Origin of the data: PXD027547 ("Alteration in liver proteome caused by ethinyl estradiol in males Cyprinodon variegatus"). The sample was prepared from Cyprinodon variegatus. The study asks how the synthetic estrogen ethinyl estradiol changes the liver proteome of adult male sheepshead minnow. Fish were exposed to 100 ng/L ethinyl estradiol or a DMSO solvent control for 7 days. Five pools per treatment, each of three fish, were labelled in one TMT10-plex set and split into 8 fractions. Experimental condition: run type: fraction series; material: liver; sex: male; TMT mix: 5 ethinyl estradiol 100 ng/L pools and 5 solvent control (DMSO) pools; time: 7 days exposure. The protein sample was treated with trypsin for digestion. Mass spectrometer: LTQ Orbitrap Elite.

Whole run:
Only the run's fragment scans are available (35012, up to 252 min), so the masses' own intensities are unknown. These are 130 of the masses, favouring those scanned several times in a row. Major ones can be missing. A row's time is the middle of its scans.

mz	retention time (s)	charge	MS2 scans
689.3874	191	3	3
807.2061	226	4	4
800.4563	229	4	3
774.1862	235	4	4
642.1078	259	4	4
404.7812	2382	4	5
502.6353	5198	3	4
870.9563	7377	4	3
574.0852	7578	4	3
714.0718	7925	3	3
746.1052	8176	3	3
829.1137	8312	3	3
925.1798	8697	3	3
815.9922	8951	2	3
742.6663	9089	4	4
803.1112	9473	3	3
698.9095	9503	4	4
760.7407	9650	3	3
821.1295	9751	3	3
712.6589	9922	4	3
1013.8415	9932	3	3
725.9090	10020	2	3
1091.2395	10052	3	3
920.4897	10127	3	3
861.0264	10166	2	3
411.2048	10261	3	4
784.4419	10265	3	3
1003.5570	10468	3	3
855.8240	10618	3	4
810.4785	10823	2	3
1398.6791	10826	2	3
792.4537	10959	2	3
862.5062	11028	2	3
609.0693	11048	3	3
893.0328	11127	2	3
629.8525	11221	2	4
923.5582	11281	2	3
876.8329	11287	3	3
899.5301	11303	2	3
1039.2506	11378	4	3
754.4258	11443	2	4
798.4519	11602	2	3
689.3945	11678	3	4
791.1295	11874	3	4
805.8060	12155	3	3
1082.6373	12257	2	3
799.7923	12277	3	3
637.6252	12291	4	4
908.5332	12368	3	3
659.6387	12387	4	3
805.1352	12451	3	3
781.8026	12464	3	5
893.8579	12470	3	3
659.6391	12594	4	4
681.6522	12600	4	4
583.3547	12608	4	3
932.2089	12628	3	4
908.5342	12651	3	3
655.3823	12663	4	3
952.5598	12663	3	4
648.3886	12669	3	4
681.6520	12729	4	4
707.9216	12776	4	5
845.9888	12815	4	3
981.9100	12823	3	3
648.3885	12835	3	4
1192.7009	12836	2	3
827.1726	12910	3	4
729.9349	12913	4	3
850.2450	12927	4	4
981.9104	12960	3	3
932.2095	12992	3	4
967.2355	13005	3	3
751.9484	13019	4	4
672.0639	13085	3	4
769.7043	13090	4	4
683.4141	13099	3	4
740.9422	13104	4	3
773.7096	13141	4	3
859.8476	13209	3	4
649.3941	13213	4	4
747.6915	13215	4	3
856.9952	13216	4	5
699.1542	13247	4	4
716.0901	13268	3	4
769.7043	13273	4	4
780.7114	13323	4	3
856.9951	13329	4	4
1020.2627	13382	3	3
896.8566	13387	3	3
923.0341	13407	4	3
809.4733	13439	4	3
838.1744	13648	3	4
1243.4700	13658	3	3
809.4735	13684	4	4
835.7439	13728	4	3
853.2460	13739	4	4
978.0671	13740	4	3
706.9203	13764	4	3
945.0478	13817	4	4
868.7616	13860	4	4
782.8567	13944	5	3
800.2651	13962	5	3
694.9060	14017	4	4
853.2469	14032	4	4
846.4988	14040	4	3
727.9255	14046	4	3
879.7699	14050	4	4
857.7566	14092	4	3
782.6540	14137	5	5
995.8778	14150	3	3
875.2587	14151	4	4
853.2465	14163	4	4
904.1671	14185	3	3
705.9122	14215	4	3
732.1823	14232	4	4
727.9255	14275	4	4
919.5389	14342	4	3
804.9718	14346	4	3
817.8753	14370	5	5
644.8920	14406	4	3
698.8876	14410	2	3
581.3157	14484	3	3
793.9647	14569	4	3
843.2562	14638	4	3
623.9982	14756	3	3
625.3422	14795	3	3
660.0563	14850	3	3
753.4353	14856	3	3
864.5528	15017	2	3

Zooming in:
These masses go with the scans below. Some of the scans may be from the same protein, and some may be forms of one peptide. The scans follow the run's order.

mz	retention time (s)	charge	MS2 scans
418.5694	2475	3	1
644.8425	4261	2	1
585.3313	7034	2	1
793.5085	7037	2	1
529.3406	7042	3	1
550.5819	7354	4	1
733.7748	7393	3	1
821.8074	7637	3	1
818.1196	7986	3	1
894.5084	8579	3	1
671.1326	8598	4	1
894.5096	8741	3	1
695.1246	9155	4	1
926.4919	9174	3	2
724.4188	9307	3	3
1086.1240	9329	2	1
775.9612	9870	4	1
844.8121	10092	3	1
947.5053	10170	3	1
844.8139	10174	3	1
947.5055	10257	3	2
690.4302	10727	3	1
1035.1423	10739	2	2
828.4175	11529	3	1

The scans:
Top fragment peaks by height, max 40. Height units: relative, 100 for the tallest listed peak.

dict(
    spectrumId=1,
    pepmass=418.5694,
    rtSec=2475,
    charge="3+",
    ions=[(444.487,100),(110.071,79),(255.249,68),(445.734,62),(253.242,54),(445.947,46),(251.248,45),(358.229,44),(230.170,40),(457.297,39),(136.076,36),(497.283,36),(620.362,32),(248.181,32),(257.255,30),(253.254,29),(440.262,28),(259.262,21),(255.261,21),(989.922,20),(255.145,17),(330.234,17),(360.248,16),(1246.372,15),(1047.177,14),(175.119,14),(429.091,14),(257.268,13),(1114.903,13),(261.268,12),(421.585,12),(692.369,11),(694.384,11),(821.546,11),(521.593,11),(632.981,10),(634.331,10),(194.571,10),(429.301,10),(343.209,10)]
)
Ion assignments: 110.071 [immonium H], 136.076 [immonium Y], 175.119 [y1], 230.170 [whole tag], 255.145 [y2-NH3], 330.234 [a1], 343.209 [y3], 358.229 [b1], 429.301 [a2], 440.262 [y4], 457.297 [b2], 497.283 [y5], 620.362 [b3]
Leading candidate: (+229.16)-QVYHGPAPR
Estimated probability: 99%

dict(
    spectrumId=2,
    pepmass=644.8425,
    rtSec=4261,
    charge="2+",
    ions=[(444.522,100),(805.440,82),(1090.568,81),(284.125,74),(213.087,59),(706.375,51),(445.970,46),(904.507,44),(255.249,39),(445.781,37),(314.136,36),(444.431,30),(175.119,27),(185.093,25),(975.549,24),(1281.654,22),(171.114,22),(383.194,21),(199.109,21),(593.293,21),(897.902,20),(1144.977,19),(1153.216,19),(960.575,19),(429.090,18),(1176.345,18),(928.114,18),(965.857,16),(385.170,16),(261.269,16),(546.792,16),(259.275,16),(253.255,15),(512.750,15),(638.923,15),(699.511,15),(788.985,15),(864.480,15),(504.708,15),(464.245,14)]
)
Ion assignments: 171.114 [a2], 175.119 [y1], 199.109 [b2], 284.125 [int PDA], 314.136 [b3], 383.194 [int PDAV], 385.170 [b4], 464.245 [y4], 593.293 [y5], 706.375 [y6], 805.440 [y7], 904.507 [y8], 975.549 [y9], 1090.568 [y10]
Leading candidate: TPDAVVIESTTR
Estimated probability: 99%

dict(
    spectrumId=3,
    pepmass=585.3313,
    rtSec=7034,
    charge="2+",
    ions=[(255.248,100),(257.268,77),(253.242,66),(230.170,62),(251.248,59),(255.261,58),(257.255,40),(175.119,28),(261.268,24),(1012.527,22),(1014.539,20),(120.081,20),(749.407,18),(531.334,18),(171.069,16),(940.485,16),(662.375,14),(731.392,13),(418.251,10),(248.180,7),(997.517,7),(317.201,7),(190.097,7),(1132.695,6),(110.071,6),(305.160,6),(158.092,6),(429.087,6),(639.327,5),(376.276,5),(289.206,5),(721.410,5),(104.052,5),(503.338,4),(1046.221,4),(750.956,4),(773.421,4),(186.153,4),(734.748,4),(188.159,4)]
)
Ion assignments: 104.052 [immonium M], 120.081 [immonium F], 158.092 [y1-NH3], 175.119 [y1], 230.170 [whole tag], 289.206 [a1], 305.160 [y2-NH3], 317.201 [b1], 418.251 [b2], 503.338 [a3], 531.334 [b3], 639.327 [y5], 662.375 [b4], 721.410 [a5], 731.392 [b5-H2O], 749.407 [b5]
Leading candidate: (+229.16)-STIMSVFR
Estimated probability: 99%

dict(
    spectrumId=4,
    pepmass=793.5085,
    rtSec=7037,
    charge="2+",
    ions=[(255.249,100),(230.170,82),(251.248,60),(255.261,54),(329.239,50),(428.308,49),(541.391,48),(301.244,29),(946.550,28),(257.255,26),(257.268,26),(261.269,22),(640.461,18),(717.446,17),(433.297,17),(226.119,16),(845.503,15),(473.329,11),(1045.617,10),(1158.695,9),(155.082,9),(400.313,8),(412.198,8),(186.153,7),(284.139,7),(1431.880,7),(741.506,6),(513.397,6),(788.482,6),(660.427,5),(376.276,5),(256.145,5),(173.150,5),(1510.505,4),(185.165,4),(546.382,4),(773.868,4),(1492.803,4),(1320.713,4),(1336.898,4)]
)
Ion assignments: 230.170 [whole tag], 301.244 [a1], 329.239 [b1], 376.276 [y1], 400.313 [a2], 428.308 [b2], 433.297 [y2], 513.397 [a3], 541.391 [b3], 546.382 [y3], 640.461 [b4], 660.427 [y5], 717.446 [y6], 741.506 [b5], 788.482 [y7], 845.503 [y8], 946.550 [y9], 1045.617 [y10], 1158.695 [y11]
Leading candidate: (+229.16)-VVLVTGAGGGLGK(+229.16)
Estimated probability: 99%

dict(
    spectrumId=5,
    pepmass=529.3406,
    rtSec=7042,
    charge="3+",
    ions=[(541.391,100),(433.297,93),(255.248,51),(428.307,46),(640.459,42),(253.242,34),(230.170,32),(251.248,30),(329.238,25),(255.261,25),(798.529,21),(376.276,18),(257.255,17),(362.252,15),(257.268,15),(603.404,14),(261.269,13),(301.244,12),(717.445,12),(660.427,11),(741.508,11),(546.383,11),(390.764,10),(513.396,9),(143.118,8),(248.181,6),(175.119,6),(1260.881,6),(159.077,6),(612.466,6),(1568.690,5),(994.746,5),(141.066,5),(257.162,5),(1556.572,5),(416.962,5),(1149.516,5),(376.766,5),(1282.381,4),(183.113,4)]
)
The same neutral mass as scan 4, in a different charge state and at about the same time. The peaks in common include that scan's b3, b4, b5, y1, y2, y3, y5 and y6.
Ion assignments: 141.066 [int TG-H2O], 159.077 [int TG], 230.170 [whole tag], 301.244 [a1], 329.238 [b1], 376.276 [y1], 428.307 [b2], 433.297 [y2], 513.396 [a3], 541.391 [b3], 546.383 [y3], 603.404 [y4], 612.466 [a4], 640.459 [b4], 660.427 [y5], 717.445 [y6], 741.508 [b5], 798.529 [b6]
Leading candidate: (+229.16)-VVLVTGAGGGLGK(+229.16)
Estimated probability: 99%

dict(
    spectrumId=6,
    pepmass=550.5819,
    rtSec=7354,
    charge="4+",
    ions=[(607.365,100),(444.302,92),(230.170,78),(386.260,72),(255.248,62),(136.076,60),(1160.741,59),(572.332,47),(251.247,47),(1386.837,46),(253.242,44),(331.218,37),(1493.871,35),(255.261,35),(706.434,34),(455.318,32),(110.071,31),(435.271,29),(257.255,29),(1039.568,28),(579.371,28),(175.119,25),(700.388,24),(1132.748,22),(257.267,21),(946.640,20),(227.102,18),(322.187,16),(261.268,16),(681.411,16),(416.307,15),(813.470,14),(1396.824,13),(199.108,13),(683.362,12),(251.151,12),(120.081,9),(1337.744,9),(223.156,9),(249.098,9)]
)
Ion assignments: 110.071 [immonium H], 120.081 [immonium F], 136.076 [immonium Y], 175.119 [y1], 199.108 [int PE-CO], 223.156 [int HL-CO], 227.102 [int PE], 230.170 [whole tag], 251.151 [int HL], 322.187 [y2], 331.218 [b1], 416.307 [a2], 435.271 [y3], 444.302 [b2], 455.318 [int PK(+229.16)], 572.332 [y4], 579.371 [a3], 607.365 [b3], 681.411 [int PK(+229.16)PE], 683.362 [y5-NH3], 700.388 [y5], 706.434 [b4], 813.470 [y6], 1039.568 [y8], 1132.748 [a6], 1160.741 [b6], 1386.837 [b8], 1396.824 [y9], 1493.871 [y10]
Leading candidate: (+229.16)-TLYVPK(+229.16)PEIQHLFR
Estimated probability: 99%

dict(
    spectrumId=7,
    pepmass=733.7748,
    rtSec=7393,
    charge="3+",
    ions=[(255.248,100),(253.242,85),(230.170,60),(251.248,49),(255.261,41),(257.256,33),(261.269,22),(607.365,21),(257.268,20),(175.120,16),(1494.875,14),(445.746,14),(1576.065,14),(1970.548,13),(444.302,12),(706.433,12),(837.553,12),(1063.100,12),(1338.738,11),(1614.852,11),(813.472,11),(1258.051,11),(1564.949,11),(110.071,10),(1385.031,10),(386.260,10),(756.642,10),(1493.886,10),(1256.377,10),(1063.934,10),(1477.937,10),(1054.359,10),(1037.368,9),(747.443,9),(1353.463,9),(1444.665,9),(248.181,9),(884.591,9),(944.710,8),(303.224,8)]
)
Same neutral mass as scan 6, at another charge. Recurring here: that scan's b2, b3, b4, y1, y6 and y10.
Ion assignments: 110.071 [immonium H], 175.120 [y1], 230.170 [whole tag], 303.224 [a1], 444.302 [b2], 607.365 [b3], 706.433 [b4], 747.443 [y10++], 813.472 [y6], 1493.886 [y10]
Leading candidate: (+229.16)-TLYVPK(+229.16)PEIQHLFR
Estimated probability: 90%

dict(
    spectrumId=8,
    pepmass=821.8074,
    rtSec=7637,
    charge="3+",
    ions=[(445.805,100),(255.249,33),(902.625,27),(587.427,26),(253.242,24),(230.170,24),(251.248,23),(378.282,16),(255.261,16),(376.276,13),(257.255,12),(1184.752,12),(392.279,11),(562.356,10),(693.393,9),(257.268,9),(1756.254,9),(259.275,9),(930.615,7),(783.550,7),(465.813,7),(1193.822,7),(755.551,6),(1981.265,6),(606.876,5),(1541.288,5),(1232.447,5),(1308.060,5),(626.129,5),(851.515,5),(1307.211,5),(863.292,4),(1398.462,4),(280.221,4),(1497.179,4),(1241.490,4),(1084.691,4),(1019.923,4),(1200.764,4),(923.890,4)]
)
Ion assignments: 230.170 [whole tag], 376.276 [y1], 392.279 [b3++], 465.813 [b4++], 562.356 [y2], 587.427 [b1], 606.876 [b7++], 693.393 [y3], 755.551 [a3], 783.550 [b3], 902.625 [a4], 930.615 [b4], 1084.691 [b6]
Leading candidate: (+229.16)-K(+229.16)PVFPGQSLQTEMWK(+229.16)
Estimated probability: 99%

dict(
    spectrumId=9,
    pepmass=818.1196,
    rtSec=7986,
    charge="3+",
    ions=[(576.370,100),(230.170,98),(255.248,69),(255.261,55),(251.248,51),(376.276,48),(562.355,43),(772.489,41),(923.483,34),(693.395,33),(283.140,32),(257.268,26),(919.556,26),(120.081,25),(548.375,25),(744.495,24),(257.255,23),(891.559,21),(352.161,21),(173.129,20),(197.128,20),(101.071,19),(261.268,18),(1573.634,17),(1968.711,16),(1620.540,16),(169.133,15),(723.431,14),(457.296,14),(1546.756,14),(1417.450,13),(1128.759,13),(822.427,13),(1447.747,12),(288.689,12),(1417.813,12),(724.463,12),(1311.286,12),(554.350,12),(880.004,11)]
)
Against scan 8, this peptide measures about 11.06 Da lighter. Recurring here: scan 8's y1, y2 and y3. Moved by the same mass: that scan's b1 to 576.370 (b3 here), b3 to 772.489 (b5 here), b4 to 919.556 (b6 here).
Ion assignments: 101.071 [immonium Q], 120.081 [immonium F], 230.170 [whole tag], 283.140 [int PGQ], 288.689 [b3++], 376.276 [y1], 548.375 [a3], 562.355 [y2], 576.370 [b3], 693.395 [y3], 744.495 [a5], 772.489 [b5], 891.559 [a6], 919.556 [b6], 923.483 [y5]
Leading candidate: FAK(+229.16)PVFPGQSLQTEMWK(+229.16)
Estimated probability: 99%

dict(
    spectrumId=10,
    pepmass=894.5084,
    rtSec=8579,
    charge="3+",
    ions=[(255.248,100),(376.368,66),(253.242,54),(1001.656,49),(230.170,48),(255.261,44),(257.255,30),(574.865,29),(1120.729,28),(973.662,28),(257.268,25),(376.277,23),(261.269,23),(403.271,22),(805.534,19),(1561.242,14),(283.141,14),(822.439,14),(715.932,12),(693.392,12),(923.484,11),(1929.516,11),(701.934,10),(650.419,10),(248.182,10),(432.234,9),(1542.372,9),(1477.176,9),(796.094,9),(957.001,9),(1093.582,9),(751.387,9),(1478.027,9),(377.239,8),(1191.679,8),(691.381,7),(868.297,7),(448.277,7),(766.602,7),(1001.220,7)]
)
Relative to scan 9, this peptide measures about 229.17 Da heavier. The peaks in common include that scan's y1, y3 and y5. Shifted by that mass, divided by the ion's charge: scan 9's b3 to 805.534, b3++ to 403.271, b5 to 1001.656.
Ion assignments: 230.170 [whole tag], 283.141 [int PGQ], 376.277 [y1], 377.239 [b1], 403.271 [b3++], 448.277 [b2], 574.865 [b6++], 693.392 [y3], 715.932 [b9++], 805.534 [b3], 822.439 [y4], 923.484 [y5], 973.662 [a5], 1001.656 [b5]
Leading candidate: (+229.16)-FAK(+229.16)PVFPGQSLQTEMWK(+229.16)
Estimated probability: 99%

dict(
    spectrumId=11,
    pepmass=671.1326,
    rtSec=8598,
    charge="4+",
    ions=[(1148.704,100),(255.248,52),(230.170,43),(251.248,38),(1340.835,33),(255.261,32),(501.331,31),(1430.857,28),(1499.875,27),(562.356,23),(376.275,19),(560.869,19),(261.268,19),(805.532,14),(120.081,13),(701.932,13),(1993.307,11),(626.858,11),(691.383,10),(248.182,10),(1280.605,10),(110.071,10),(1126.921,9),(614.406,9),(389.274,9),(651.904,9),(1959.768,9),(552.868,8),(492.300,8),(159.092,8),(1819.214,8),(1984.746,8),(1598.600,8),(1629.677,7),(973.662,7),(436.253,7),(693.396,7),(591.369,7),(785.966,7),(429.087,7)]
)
The same neutral mass as scan 10, in a different charge state and at about the same time. The peaks in common include scan 10's b3, y1 and y3.
Ion assignments: 120.081 [immonium F], 159.092 [immonium W], 230.170 [whole tag], 376.275 [y1], 501.331 [b5++], 562.356 [y2], 651.904 [b8++], 693.396 [y3], 805.532 [b3], 1430.857 [b9], 1499.875 [b10-H2O]
Leading candidate: (+229.16)-FAK(+229.16)PVFPGQSLQTEMWK(+229.16)
Estimated probability: 99%

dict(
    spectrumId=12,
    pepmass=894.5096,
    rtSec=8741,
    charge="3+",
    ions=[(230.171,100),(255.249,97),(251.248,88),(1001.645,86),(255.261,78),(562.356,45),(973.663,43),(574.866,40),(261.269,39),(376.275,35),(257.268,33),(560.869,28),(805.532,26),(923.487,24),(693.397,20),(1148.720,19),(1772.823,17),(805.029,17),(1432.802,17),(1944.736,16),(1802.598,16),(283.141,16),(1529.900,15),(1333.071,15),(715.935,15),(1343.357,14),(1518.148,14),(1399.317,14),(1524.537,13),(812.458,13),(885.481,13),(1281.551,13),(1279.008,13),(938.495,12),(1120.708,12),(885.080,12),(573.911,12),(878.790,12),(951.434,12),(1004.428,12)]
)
Same precursor as scan 10, but 3 min later. The peaks in common include that scan's b3, b5, b6++, b9++, y1, y3 and y5.
Ion assignments: 230.171 [whole tag], 283.141 [int PGQ], 376.275 [y1], 562.356 [y2], 574.866 [b6++], 693.397 [y3], 715.935 [b9++], 805.532 [b3], 923.487 [y5], 973.663 [a5], 1001.645 [b5], 1148.720 [b6]
Leading candidate: (+229.16)-FAK(+229.16)PVFPGQSLQTEMWK(+229.16)
Estimated probability: 99%

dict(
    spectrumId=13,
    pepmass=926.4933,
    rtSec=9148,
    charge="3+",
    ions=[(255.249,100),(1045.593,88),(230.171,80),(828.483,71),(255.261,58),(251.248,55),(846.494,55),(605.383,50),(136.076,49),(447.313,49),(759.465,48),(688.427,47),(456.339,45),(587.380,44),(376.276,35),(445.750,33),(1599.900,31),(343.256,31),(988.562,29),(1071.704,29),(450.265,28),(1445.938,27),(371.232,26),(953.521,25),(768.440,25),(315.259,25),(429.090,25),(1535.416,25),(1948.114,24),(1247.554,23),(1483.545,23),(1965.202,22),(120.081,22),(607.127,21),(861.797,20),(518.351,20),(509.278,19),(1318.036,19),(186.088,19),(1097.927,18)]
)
Ion assignments: 120.081 [immonium F], 136.076 [immonium Y], 186.088 [int GQ], 230.171 [whole tag], 315.259 [a1], 343.256 [b1], 376.276 [y1], 447.313 [y2], 456.339 [b2], 518.351 [y3], 587.380 [b3], 605.383 [y4], 688.427 [b4], 759.465 [b5], 768.440 [y5], 828.483 [b6-H2O], 846.494 [b6], 953.521 [y7], 988.562 [b8], 1045.593 [b9]
Leading candidate: (+229.16)-IIMTASAAGIYGNFGQANYSAAK(+229.16)
Estimated probability: 99%

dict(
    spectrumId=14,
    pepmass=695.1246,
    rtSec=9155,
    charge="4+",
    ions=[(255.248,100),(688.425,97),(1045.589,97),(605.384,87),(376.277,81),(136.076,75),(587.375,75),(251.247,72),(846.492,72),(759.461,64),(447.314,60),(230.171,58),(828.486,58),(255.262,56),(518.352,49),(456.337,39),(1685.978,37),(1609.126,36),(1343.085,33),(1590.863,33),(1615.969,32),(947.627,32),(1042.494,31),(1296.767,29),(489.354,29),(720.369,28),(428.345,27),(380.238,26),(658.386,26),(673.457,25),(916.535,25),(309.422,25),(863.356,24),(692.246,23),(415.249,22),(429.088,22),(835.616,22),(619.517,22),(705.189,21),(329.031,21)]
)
The same neutral mass as scan 13, at another charge and at about the same time. The peaks in common include scan 13's b4, b5, b6, b9, y1, y2, y3 and y4.
Ion assignments: 136.076 [immonium Y], 230.171 [whole tag], 376.277 [y1], 428.345 [a2], 447.314 [y2], 456.337 [b2], 518.352 [y3], 587.375 [b3], 605.384 [y4], 688.425 [b4], 720.369 [y12-NH3++], 759.461 [b5], 828.486 [b6-H2O], 846.492 [b6], 1045.589 [b9]
Leading candidate: (+229.16)-IIMTASAAGIYGNFGQANYSAAK(+229.16)
Estimated probability: 90%

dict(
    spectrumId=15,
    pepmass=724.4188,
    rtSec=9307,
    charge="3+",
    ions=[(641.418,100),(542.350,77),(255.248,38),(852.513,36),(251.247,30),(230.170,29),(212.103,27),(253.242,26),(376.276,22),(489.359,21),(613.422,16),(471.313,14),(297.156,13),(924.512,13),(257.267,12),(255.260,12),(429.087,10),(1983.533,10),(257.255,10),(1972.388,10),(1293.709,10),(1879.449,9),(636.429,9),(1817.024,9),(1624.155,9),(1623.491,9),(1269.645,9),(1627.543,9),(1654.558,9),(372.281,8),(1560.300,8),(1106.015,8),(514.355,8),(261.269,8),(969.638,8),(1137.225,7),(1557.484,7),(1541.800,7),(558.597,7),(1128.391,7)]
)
Ion assignments: 212.103 [int PN], 230.170 [whole tag], 297.156 [int PAQ], 372.281 [a2], 376.276 [y1], 471.313 [b3], 489.359 [y2], 514.355 [a4], 542.350 [b4], 613.422 [a5], 636.429 [y3], 641.418 [b5], 852.513 [b7], 924.512 [y5]
Leading candidate: (+229.16)-LGAAVPNPAQVC(+57.02)QFLK(+229.16)
Estimated probability: 99%

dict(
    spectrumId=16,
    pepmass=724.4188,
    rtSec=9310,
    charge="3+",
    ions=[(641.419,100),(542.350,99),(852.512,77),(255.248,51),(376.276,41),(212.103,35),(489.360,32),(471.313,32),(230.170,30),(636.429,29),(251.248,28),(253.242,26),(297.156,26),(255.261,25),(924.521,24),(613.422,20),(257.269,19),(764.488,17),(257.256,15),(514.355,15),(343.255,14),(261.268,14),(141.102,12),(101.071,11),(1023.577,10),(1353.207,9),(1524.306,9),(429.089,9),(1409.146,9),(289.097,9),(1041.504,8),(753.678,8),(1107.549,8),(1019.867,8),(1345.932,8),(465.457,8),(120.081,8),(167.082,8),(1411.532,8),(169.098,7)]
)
The same precursor as scan 15 and at about the same time. Shared peaks include scan 15's b3, b4, b5, b7, y1, y2, y3 and y5.
Ion assignments: 101.071 [immonium Q], 120.081 [immonium F], 141.102 [int PA-CO], 169.098 [int PA], 212.103 [int PN], 230.170 [whole tag], 289.097 [int C(+57.02)Q], 297.156 [int PAQ], 343.255 [b1], 376.276 [y1], 471.313 [b3], 489.360 [y2], 514.355 [a4], 542.350 [b4], 613.422 [a5], 636.429 [y3], 641.419 [b5], 764.488 [y4], 852.512 [b7], 924.521 [y5]
Leading candidate: (+229.16)-LGAAVPNPAQVC(+57.02)QFLK(+229.16)
Estimated probability: 99%

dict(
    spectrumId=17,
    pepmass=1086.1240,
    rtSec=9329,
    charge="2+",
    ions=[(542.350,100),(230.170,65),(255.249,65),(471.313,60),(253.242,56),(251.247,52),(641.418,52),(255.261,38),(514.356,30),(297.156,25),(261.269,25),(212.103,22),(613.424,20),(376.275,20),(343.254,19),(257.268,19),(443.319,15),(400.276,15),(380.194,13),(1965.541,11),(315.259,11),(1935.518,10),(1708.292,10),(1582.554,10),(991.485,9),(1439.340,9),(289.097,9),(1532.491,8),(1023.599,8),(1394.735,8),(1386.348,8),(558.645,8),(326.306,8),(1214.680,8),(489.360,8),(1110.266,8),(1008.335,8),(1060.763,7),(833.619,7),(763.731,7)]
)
The same neutral mass as scan 15, in a different charge state and at about the same time. Recurring here: scan 15's b3, b4, b5, y1 and y2.
Ion assignments: 230.170 [whole tag], 297.156 [int PAQ], 315.259 [a1], 343.254 [b1], 376.275 [y1], 380.194 [int PNPA], 400.276 [b2], 443.319 [a3], 471.313 [b3], 489.360 [y2], 514.356 [a4], 542.350 [b4], 613.424 [a5], 641.418 [b5]
Leading candidate: (+229.16)-LGAAVPNPAQVC(+57.02)QFLK(+229.16)
Estimated probability: 99%

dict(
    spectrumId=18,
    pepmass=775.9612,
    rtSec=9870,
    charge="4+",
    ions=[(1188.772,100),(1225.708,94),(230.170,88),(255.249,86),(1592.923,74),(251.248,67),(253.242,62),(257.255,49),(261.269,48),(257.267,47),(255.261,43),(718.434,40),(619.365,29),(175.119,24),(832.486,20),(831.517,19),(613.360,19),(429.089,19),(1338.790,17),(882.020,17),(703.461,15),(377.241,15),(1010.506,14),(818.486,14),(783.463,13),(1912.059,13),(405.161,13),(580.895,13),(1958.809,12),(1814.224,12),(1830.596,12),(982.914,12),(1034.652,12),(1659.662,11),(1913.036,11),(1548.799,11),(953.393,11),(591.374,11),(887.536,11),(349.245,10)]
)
Ion assignments: 175.119 [y1], 230.170 [whole tag], 349.245 [a1], 377.241 [b1], 405.161 [int PFC(+57.02)], 591.374 [a3], 613.360 [y8++], 619.365 [b3], 718.434 [b4], 831.517 [b5], 832.486 [b10++], 882.020 [b11++], 1188.772 [b6], 1225.708 [y8], 1338.790 [y9], 1592.923 [b9], 1913.036 [y14]
Leading candidate: (+229.16)-FLEVIK(+229.16)PFC(+57.02)AVLPEIQK(+229.16)PER
Estimated probability: 99%

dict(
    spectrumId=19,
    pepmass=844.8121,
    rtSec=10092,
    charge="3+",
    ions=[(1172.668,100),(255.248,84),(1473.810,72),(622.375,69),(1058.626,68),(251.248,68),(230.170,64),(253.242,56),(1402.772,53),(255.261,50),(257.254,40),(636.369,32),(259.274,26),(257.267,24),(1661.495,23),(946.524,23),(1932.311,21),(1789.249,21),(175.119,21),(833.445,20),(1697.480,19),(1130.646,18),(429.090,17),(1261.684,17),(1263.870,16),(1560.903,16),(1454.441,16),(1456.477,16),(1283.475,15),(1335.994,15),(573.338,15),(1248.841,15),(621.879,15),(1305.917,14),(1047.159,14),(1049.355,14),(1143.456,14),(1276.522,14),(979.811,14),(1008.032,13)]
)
Ion assignments: 175.119 [y1], 230.170 [whole tag], 636.369 [b7++], 833.445 [y8], 946.524 [y9], 1058.626 [b5], 1130.646 [y11], 1172.668 [b6], 1261.684 [y12], 1402.772 [b8], 1473.810 [b9]
Leading candidate: (+229.16)-INK(+229.16)EDNVMAIISALQTASR
Estimated probability: 90%

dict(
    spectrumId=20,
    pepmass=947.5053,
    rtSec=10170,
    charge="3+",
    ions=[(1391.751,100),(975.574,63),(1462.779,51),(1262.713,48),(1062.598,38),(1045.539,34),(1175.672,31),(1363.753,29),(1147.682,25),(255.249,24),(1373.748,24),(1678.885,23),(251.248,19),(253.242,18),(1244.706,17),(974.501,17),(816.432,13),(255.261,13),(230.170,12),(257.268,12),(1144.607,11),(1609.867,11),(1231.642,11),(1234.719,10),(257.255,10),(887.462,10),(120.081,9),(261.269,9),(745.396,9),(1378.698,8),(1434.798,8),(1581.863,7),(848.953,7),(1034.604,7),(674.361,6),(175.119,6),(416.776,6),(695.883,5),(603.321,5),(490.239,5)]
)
Ion assignments: 120.081 [immonium F], 175.119 [y1], 230.170 [whole tag], 490.239 [y4], 603.321 [y5], 674.361 [y6], 745.396 [y7], 816.432 [y8], 848.953 [b11++], 887.462 [y9], 974.501 [y10], 975.574 [b4], 1034.604 [a5], 1045.539 [y11], 1062.598 [b5], 1144.607 [y12], 1147.682 [a6], 1175.672 [b6], 1231.642 [y13], 1234.719 [a7], 1244.706 [b7-H2O], 1262.713 [b7], 1363.753 [a8], 1373.748 [b8-H2O], 1378.698 [y14], 1391.751 [b8], 1434.798 [a9], 1462.779 [b9], 1581.863 [a10], 1609.867 [b10], 1678.885 [b11-H2O]
Leading candidate: (+229.16)-K(+229.16)SWDSLSEAFSVASAAAALSNNR
Estimated probability: 99%

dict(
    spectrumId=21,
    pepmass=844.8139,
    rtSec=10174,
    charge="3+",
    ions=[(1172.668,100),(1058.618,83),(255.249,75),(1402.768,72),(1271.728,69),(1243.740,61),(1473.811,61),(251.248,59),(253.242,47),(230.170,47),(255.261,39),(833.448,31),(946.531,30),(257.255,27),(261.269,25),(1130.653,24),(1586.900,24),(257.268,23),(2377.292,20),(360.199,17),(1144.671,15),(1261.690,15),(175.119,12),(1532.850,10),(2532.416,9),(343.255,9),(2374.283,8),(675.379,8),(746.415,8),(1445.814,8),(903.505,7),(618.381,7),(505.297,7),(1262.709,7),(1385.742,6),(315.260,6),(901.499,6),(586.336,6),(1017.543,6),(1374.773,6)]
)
Same precursor as scan 19. Shared peaks include scan 19's b6, b8, b9, y1, y8, y9, y11 and y12.
Ion assignments: 175.119 [y1], 230.170 [whole tag], 315.260 [a1], 343.255 [b1], 675.379 [y6], 746.415 [y7], 833.448 [y8], 946.531 [y9], 1058.618 [b5], 1130.653 [y11], 1144.671 [a6], 1172.668 [b6], 1243.740 [a7], 1261.690 [y12], 1271.728 [b7], 1374.773 [a8], 1385.742 [b8-NH3], 1402.768 [b8], 1445.814 [a9], 1473.811 [b9], 1586.900 [b10], 2532.416 [precursor]
Leading candidate: (+229.16)-INK(+229.16)EDNVMAIISALQTASR
Estimated probability: 99%

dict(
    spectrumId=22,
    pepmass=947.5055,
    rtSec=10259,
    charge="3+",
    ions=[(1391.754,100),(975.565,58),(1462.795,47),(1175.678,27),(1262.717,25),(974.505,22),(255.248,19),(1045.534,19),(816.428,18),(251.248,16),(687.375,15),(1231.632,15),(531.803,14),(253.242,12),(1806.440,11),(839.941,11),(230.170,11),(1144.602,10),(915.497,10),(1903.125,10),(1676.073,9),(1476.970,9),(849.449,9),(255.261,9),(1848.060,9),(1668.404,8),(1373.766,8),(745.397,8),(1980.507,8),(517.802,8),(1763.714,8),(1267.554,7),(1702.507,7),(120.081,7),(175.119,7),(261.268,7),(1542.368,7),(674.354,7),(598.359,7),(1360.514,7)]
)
The same precursor as scan 20. Recurring here: that scan's y1, y6, y7, y8, y10, y11, y12 and y13.
Ion assignments: 120.081 [immonium F], 175.119 [y1], 230.170 [whole tag], 531.803 [b5++], 674.354 [y6], 687.375 [b8-H2O++], 745.397 [y7], 816.428 [y8], 839.941 [b11-H2O++], 974.505 [y10], 975.565 [b4], 1045.534 [y11], 1144.602 [y12], 1175.678 [b6], 1231.632 [y13], 1262.717 [b7], 1373.766 [b8-H2O], 1391.754 [b8], 1462.795 [b9]
Leading candidate: (+229.16)-K(+229.16)SWDSLSEAFSVASAAAALSNNR
Estimated probability: 99%

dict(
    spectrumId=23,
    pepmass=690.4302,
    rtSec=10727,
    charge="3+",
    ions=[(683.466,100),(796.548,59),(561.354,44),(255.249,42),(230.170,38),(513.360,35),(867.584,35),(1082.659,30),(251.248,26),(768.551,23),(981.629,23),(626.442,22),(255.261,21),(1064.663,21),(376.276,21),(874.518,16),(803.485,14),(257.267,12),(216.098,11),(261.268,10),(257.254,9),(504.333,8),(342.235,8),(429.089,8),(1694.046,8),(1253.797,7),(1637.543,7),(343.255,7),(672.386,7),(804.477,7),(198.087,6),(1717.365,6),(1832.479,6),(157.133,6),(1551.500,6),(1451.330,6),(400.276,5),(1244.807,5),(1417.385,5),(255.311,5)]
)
Ion assignments: 198.087 [int NT-H2O], 216.098 [int NT], 230.170 [whole tag], 343.255 [b1], 376.276 [y1], 400.276 [b2], 504.333 [y2], 513.360 [b3], 561.354 [y3], 626.442 [b4], 672.386 [y4-H2O], 683.466 [b5], 768.551 [a6], 796.548 [b6], 803.485 [y5], 867.584 [b7], 874.518 [y6], 981.629 [b8], 1064.663 [b9-H2O]
Leading candidate: (+229.16)-LGLLGLANTLAIEGQK(+229.16)
Estimated probability: 99%

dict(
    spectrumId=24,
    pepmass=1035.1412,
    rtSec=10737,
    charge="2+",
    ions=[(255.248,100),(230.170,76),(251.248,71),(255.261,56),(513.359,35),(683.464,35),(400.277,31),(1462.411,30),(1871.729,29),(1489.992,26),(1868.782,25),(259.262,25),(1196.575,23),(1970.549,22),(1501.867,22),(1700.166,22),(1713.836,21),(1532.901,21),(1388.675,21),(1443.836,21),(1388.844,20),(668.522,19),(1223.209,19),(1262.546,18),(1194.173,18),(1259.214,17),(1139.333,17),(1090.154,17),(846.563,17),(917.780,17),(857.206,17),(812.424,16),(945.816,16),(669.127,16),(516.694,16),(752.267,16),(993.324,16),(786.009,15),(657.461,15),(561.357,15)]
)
The same neutral mass as scan 23, at another charge and at about the same time. Recurring here: scan 23's b2, b3, b5 and y3.
Ion assignments: 230.170 [whole tag], 400.277 [b2], 513.359 [b3], 561.357 [y3], 683.464 [b5], 1443.836 [y12]
Leading candidate: (+229.16)-LGLLGLANTLAIEGQK(+229.16)
Estimated probability: 90%

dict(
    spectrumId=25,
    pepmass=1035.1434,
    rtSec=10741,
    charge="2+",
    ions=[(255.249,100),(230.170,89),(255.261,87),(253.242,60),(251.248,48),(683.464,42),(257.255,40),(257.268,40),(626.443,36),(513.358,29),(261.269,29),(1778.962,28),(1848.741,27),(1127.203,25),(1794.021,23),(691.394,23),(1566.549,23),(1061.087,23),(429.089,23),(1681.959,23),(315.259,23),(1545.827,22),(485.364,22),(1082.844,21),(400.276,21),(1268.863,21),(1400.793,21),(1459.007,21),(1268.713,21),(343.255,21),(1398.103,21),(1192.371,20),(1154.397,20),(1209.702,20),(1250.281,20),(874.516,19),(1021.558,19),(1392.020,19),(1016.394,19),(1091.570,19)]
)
Same neutral mass as scan 23, at another charge and at about the same time. The peaks in common include scan 23's b1, b2, b3, b4, b5 and y6.
Ion assignments: 230.170 [whole tag], 315.259 [a1], 343.255 [b1], 400.276 [b2], 485.364 [a3], 513.358 [b3], 626.443 [b4], 683.464 [b5], 874.516 [y6]
Leading candidate: (+229.16)-LGLLGLANTLAIEGQK(+229.16)
Estimated probability: 90%

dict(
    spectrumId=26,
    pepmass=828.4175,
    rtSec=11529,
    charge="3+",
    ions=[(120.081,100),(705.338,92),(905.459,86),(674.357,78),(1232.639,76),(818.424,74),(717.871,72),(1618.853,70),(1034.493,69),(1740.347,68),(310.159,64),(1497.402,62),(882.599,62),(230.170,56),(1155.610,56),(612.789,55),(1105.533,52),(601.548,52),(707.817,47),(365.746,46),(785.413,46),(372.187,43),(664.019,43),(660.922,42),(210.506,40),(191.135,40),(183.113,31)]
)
Against scan 20, this peptide measures about 357.26 Da lighter. Recurring here: scan 20's y6. Moved by the same mass: that scan's b5 to 705.338 (b4 here), b6 to 818.424 (b5 here), b7 to 905.459 (b6 here), b8 to 1034.493 (b7 here), b9 to 1105.533 (b8 here).
Ion assignments: 120.081 [immonium F], 230.170 [whole tag], 674.357 [y6], 705.338 [b4], 818.424 [b5], 905.459 [b6], 1034.493 [b7], 1105.533 [b8]
Leading candidate: (+229.16)-SWDSLSEAFSVASAAAALSNNR
Estimated probability: 90%

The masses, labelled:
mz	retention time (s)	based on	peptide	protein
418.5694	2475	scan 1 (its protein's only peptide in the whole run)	(+229.16)-QVYHGPAPR	ATP-binding cassette, sub-family G (WHITE), member 2a (A0A3Q2GG84) (rests on one peptide)
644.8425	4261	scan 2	TPDAVVIESTTR	Peroxisomal multifunctional enzyme type 2 (A0A3Q2GPE7)
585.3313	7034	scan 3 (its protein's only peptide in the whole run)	(+229.16)-STIMSVFR	protein disulfide-isomerase (A0A3Q2GEX1) (rests on one peptide)
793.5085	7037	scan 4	(+229.16)-VVLVTGAGGGLGK(+229.16)	Peroxisomal multifunctional enzyme type 2 (A0A3Q2GPE7)
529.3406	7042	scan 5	(+229.16)-VVLVTGAGGGLGK(+229.16)	Peroxisomal multifunctional enzyme type 2 (A0A3Q2GPE7)
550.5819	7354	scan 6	(+229.16)-TLYVPK(+229.16)PEIQHLFR	Dolichyl-diphosphooligosaccharide--protein glycosyltransferase subunit 2 (A0A3Q2C847)
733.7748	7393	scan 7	(+229.16)-TLYVPK(+229.16)PEIQHLFR	Dolichyl-diphosphooligosaccharide--protein glycosyltransferase subunit 2 (A0A3Q2C847)
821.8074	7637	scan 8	(+229.16)-K(+229.16)PVFPGQSLQTEMWK(+229.16)	Peroxisomal multifunctional enzyme type 2 (A0A3Q2GPE7)
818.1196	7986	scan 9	FAK(+229.16)PVFPGQSLQTEMWK(+229.16)	Peroxisomal multifunctional enzyme type 2 (A0A3Q2GPE7)
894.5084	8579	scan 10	(+229.16)-FAK(+229.16)PVFPGQSLQTEMWK(+229.16)	Peroxisomal multifunctional enzyme type 2 (A0A3Q2GPE7)
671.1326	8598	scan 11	(+229.16)-FAK(+229.16)PVFPGQSLQTEMWK(+229.16)	Peroxisomal multifunctional enzyme type 2 (A0A3Q2GPE7)
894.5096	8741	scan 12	(+229.16)-FAK(+229.16)PVFPGQSLQTEMWK(+229.16)	Peroxisomal multifunctional enzyme type 2 (A0A3Q2GPE7)
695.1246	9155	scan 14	(+229.16)-IIMTASAAGIYGNFGQANYSAAK(+229.16)	Peroxisomal multifunctional enzyme type 2 (A0A3Q2GPE7)
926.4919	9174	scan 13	(+229.16)-IIMTASAAGIYGNFGQANYSAAK(+229.16)	Peroxisomal multifunctional enzyme type 2 (A0A3Q2GPE7)
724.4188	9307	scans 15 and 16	(+229.16)-LGAAVPNPAQVC(+57.02)QFLK(+229.16)	Dolichyl-diphosphooligosaccharide--protein glycosyltransferase subunit 2 (A0A3Q2C847)
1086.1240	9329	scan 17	(+229.16)-LGAAVPNPAQVC(+57.02)QFLK(+229.16)	Dolichyl-diphosphooligosaccharide--protein glycosyltransferase subunit 2 (A0A3Q2C847)
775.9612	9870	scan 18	(+229.16)-FLEVIK(+229.16)PFC(+57.02)AVLPEIQK(+229.16)PER	Protein transport protein SEC61 subunit alpha (A0A3Q2C6I0)
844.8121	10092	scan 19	(+229.16)-INK(+229.16)EDNVMAIISALQTASR	Dolichyl-diphosphooligosaccharide--protein glycosyltransferase subunit 2 (A0A3Q2C847)
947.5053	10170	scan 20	(+229.16)-K(+229.16)SWDSLSEAFSVASAAAALSNNR	Dolichyl-diphosphooligosaccharide--protein glycosyltransferase subunit 2 (A0A3Q2C847)
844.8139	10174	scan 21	(+229.16)-INK(+229.16)EDNVMAIISALQTASR	Dolichyl-diphosphooligosaccharide--protein glycosyltransferase subunit 2 (A0A3Q2C847)
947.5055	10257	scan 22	(+229.16)-K(+229.16)SWDSLSEAFSVASAAAALSNNR	Dolichyl-diphosphooligosaccharide--protein glycosyltransferase subunit 2 (A0A3Q2C847)
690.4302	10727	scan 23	(+229.16)-LGLLGLANTLAIEGQK(+229.16)	Peroxisomal multifunctional enzyme type 2 (A0A3Q2GPE7)
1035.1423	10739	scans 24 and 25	(+229.16)-LGLLGLANTLAIEGQK(+229.16)	Peroxisomal multifunctional enzyme type 2 (A0A3Q2GPE7)
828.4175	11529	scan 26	(+229.16)-SWDSLSEAFSVASAAAALSNNR	Dolichyl-diphosphooligosaccharide--protein glycosyltransferase subunit 2 (A0A3Q2C847)

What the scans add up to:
- Scans 2, 4, 5, 8, 9, 10, 11, 12, 13, 14, 23, 24 and 25: 6 peptides of Peroxisomal multifunctional enzyme type 2 (A0A3Q2GPE7). These scans cover residues 9-21, 144-182, 489-500 and 564-580 of its 737 residues.
- Scans 6, 7, 15, 16, 17, 19, 20, 21, 22 and 26: 5 peptides of Dolichyl-diphosphooligosaccharide--protein glycosyltransferase subunit 2 (A0A3Q2C847). These scans cover residues 63-78, 154-172, 246-268 and 520-533 of its 633 residues.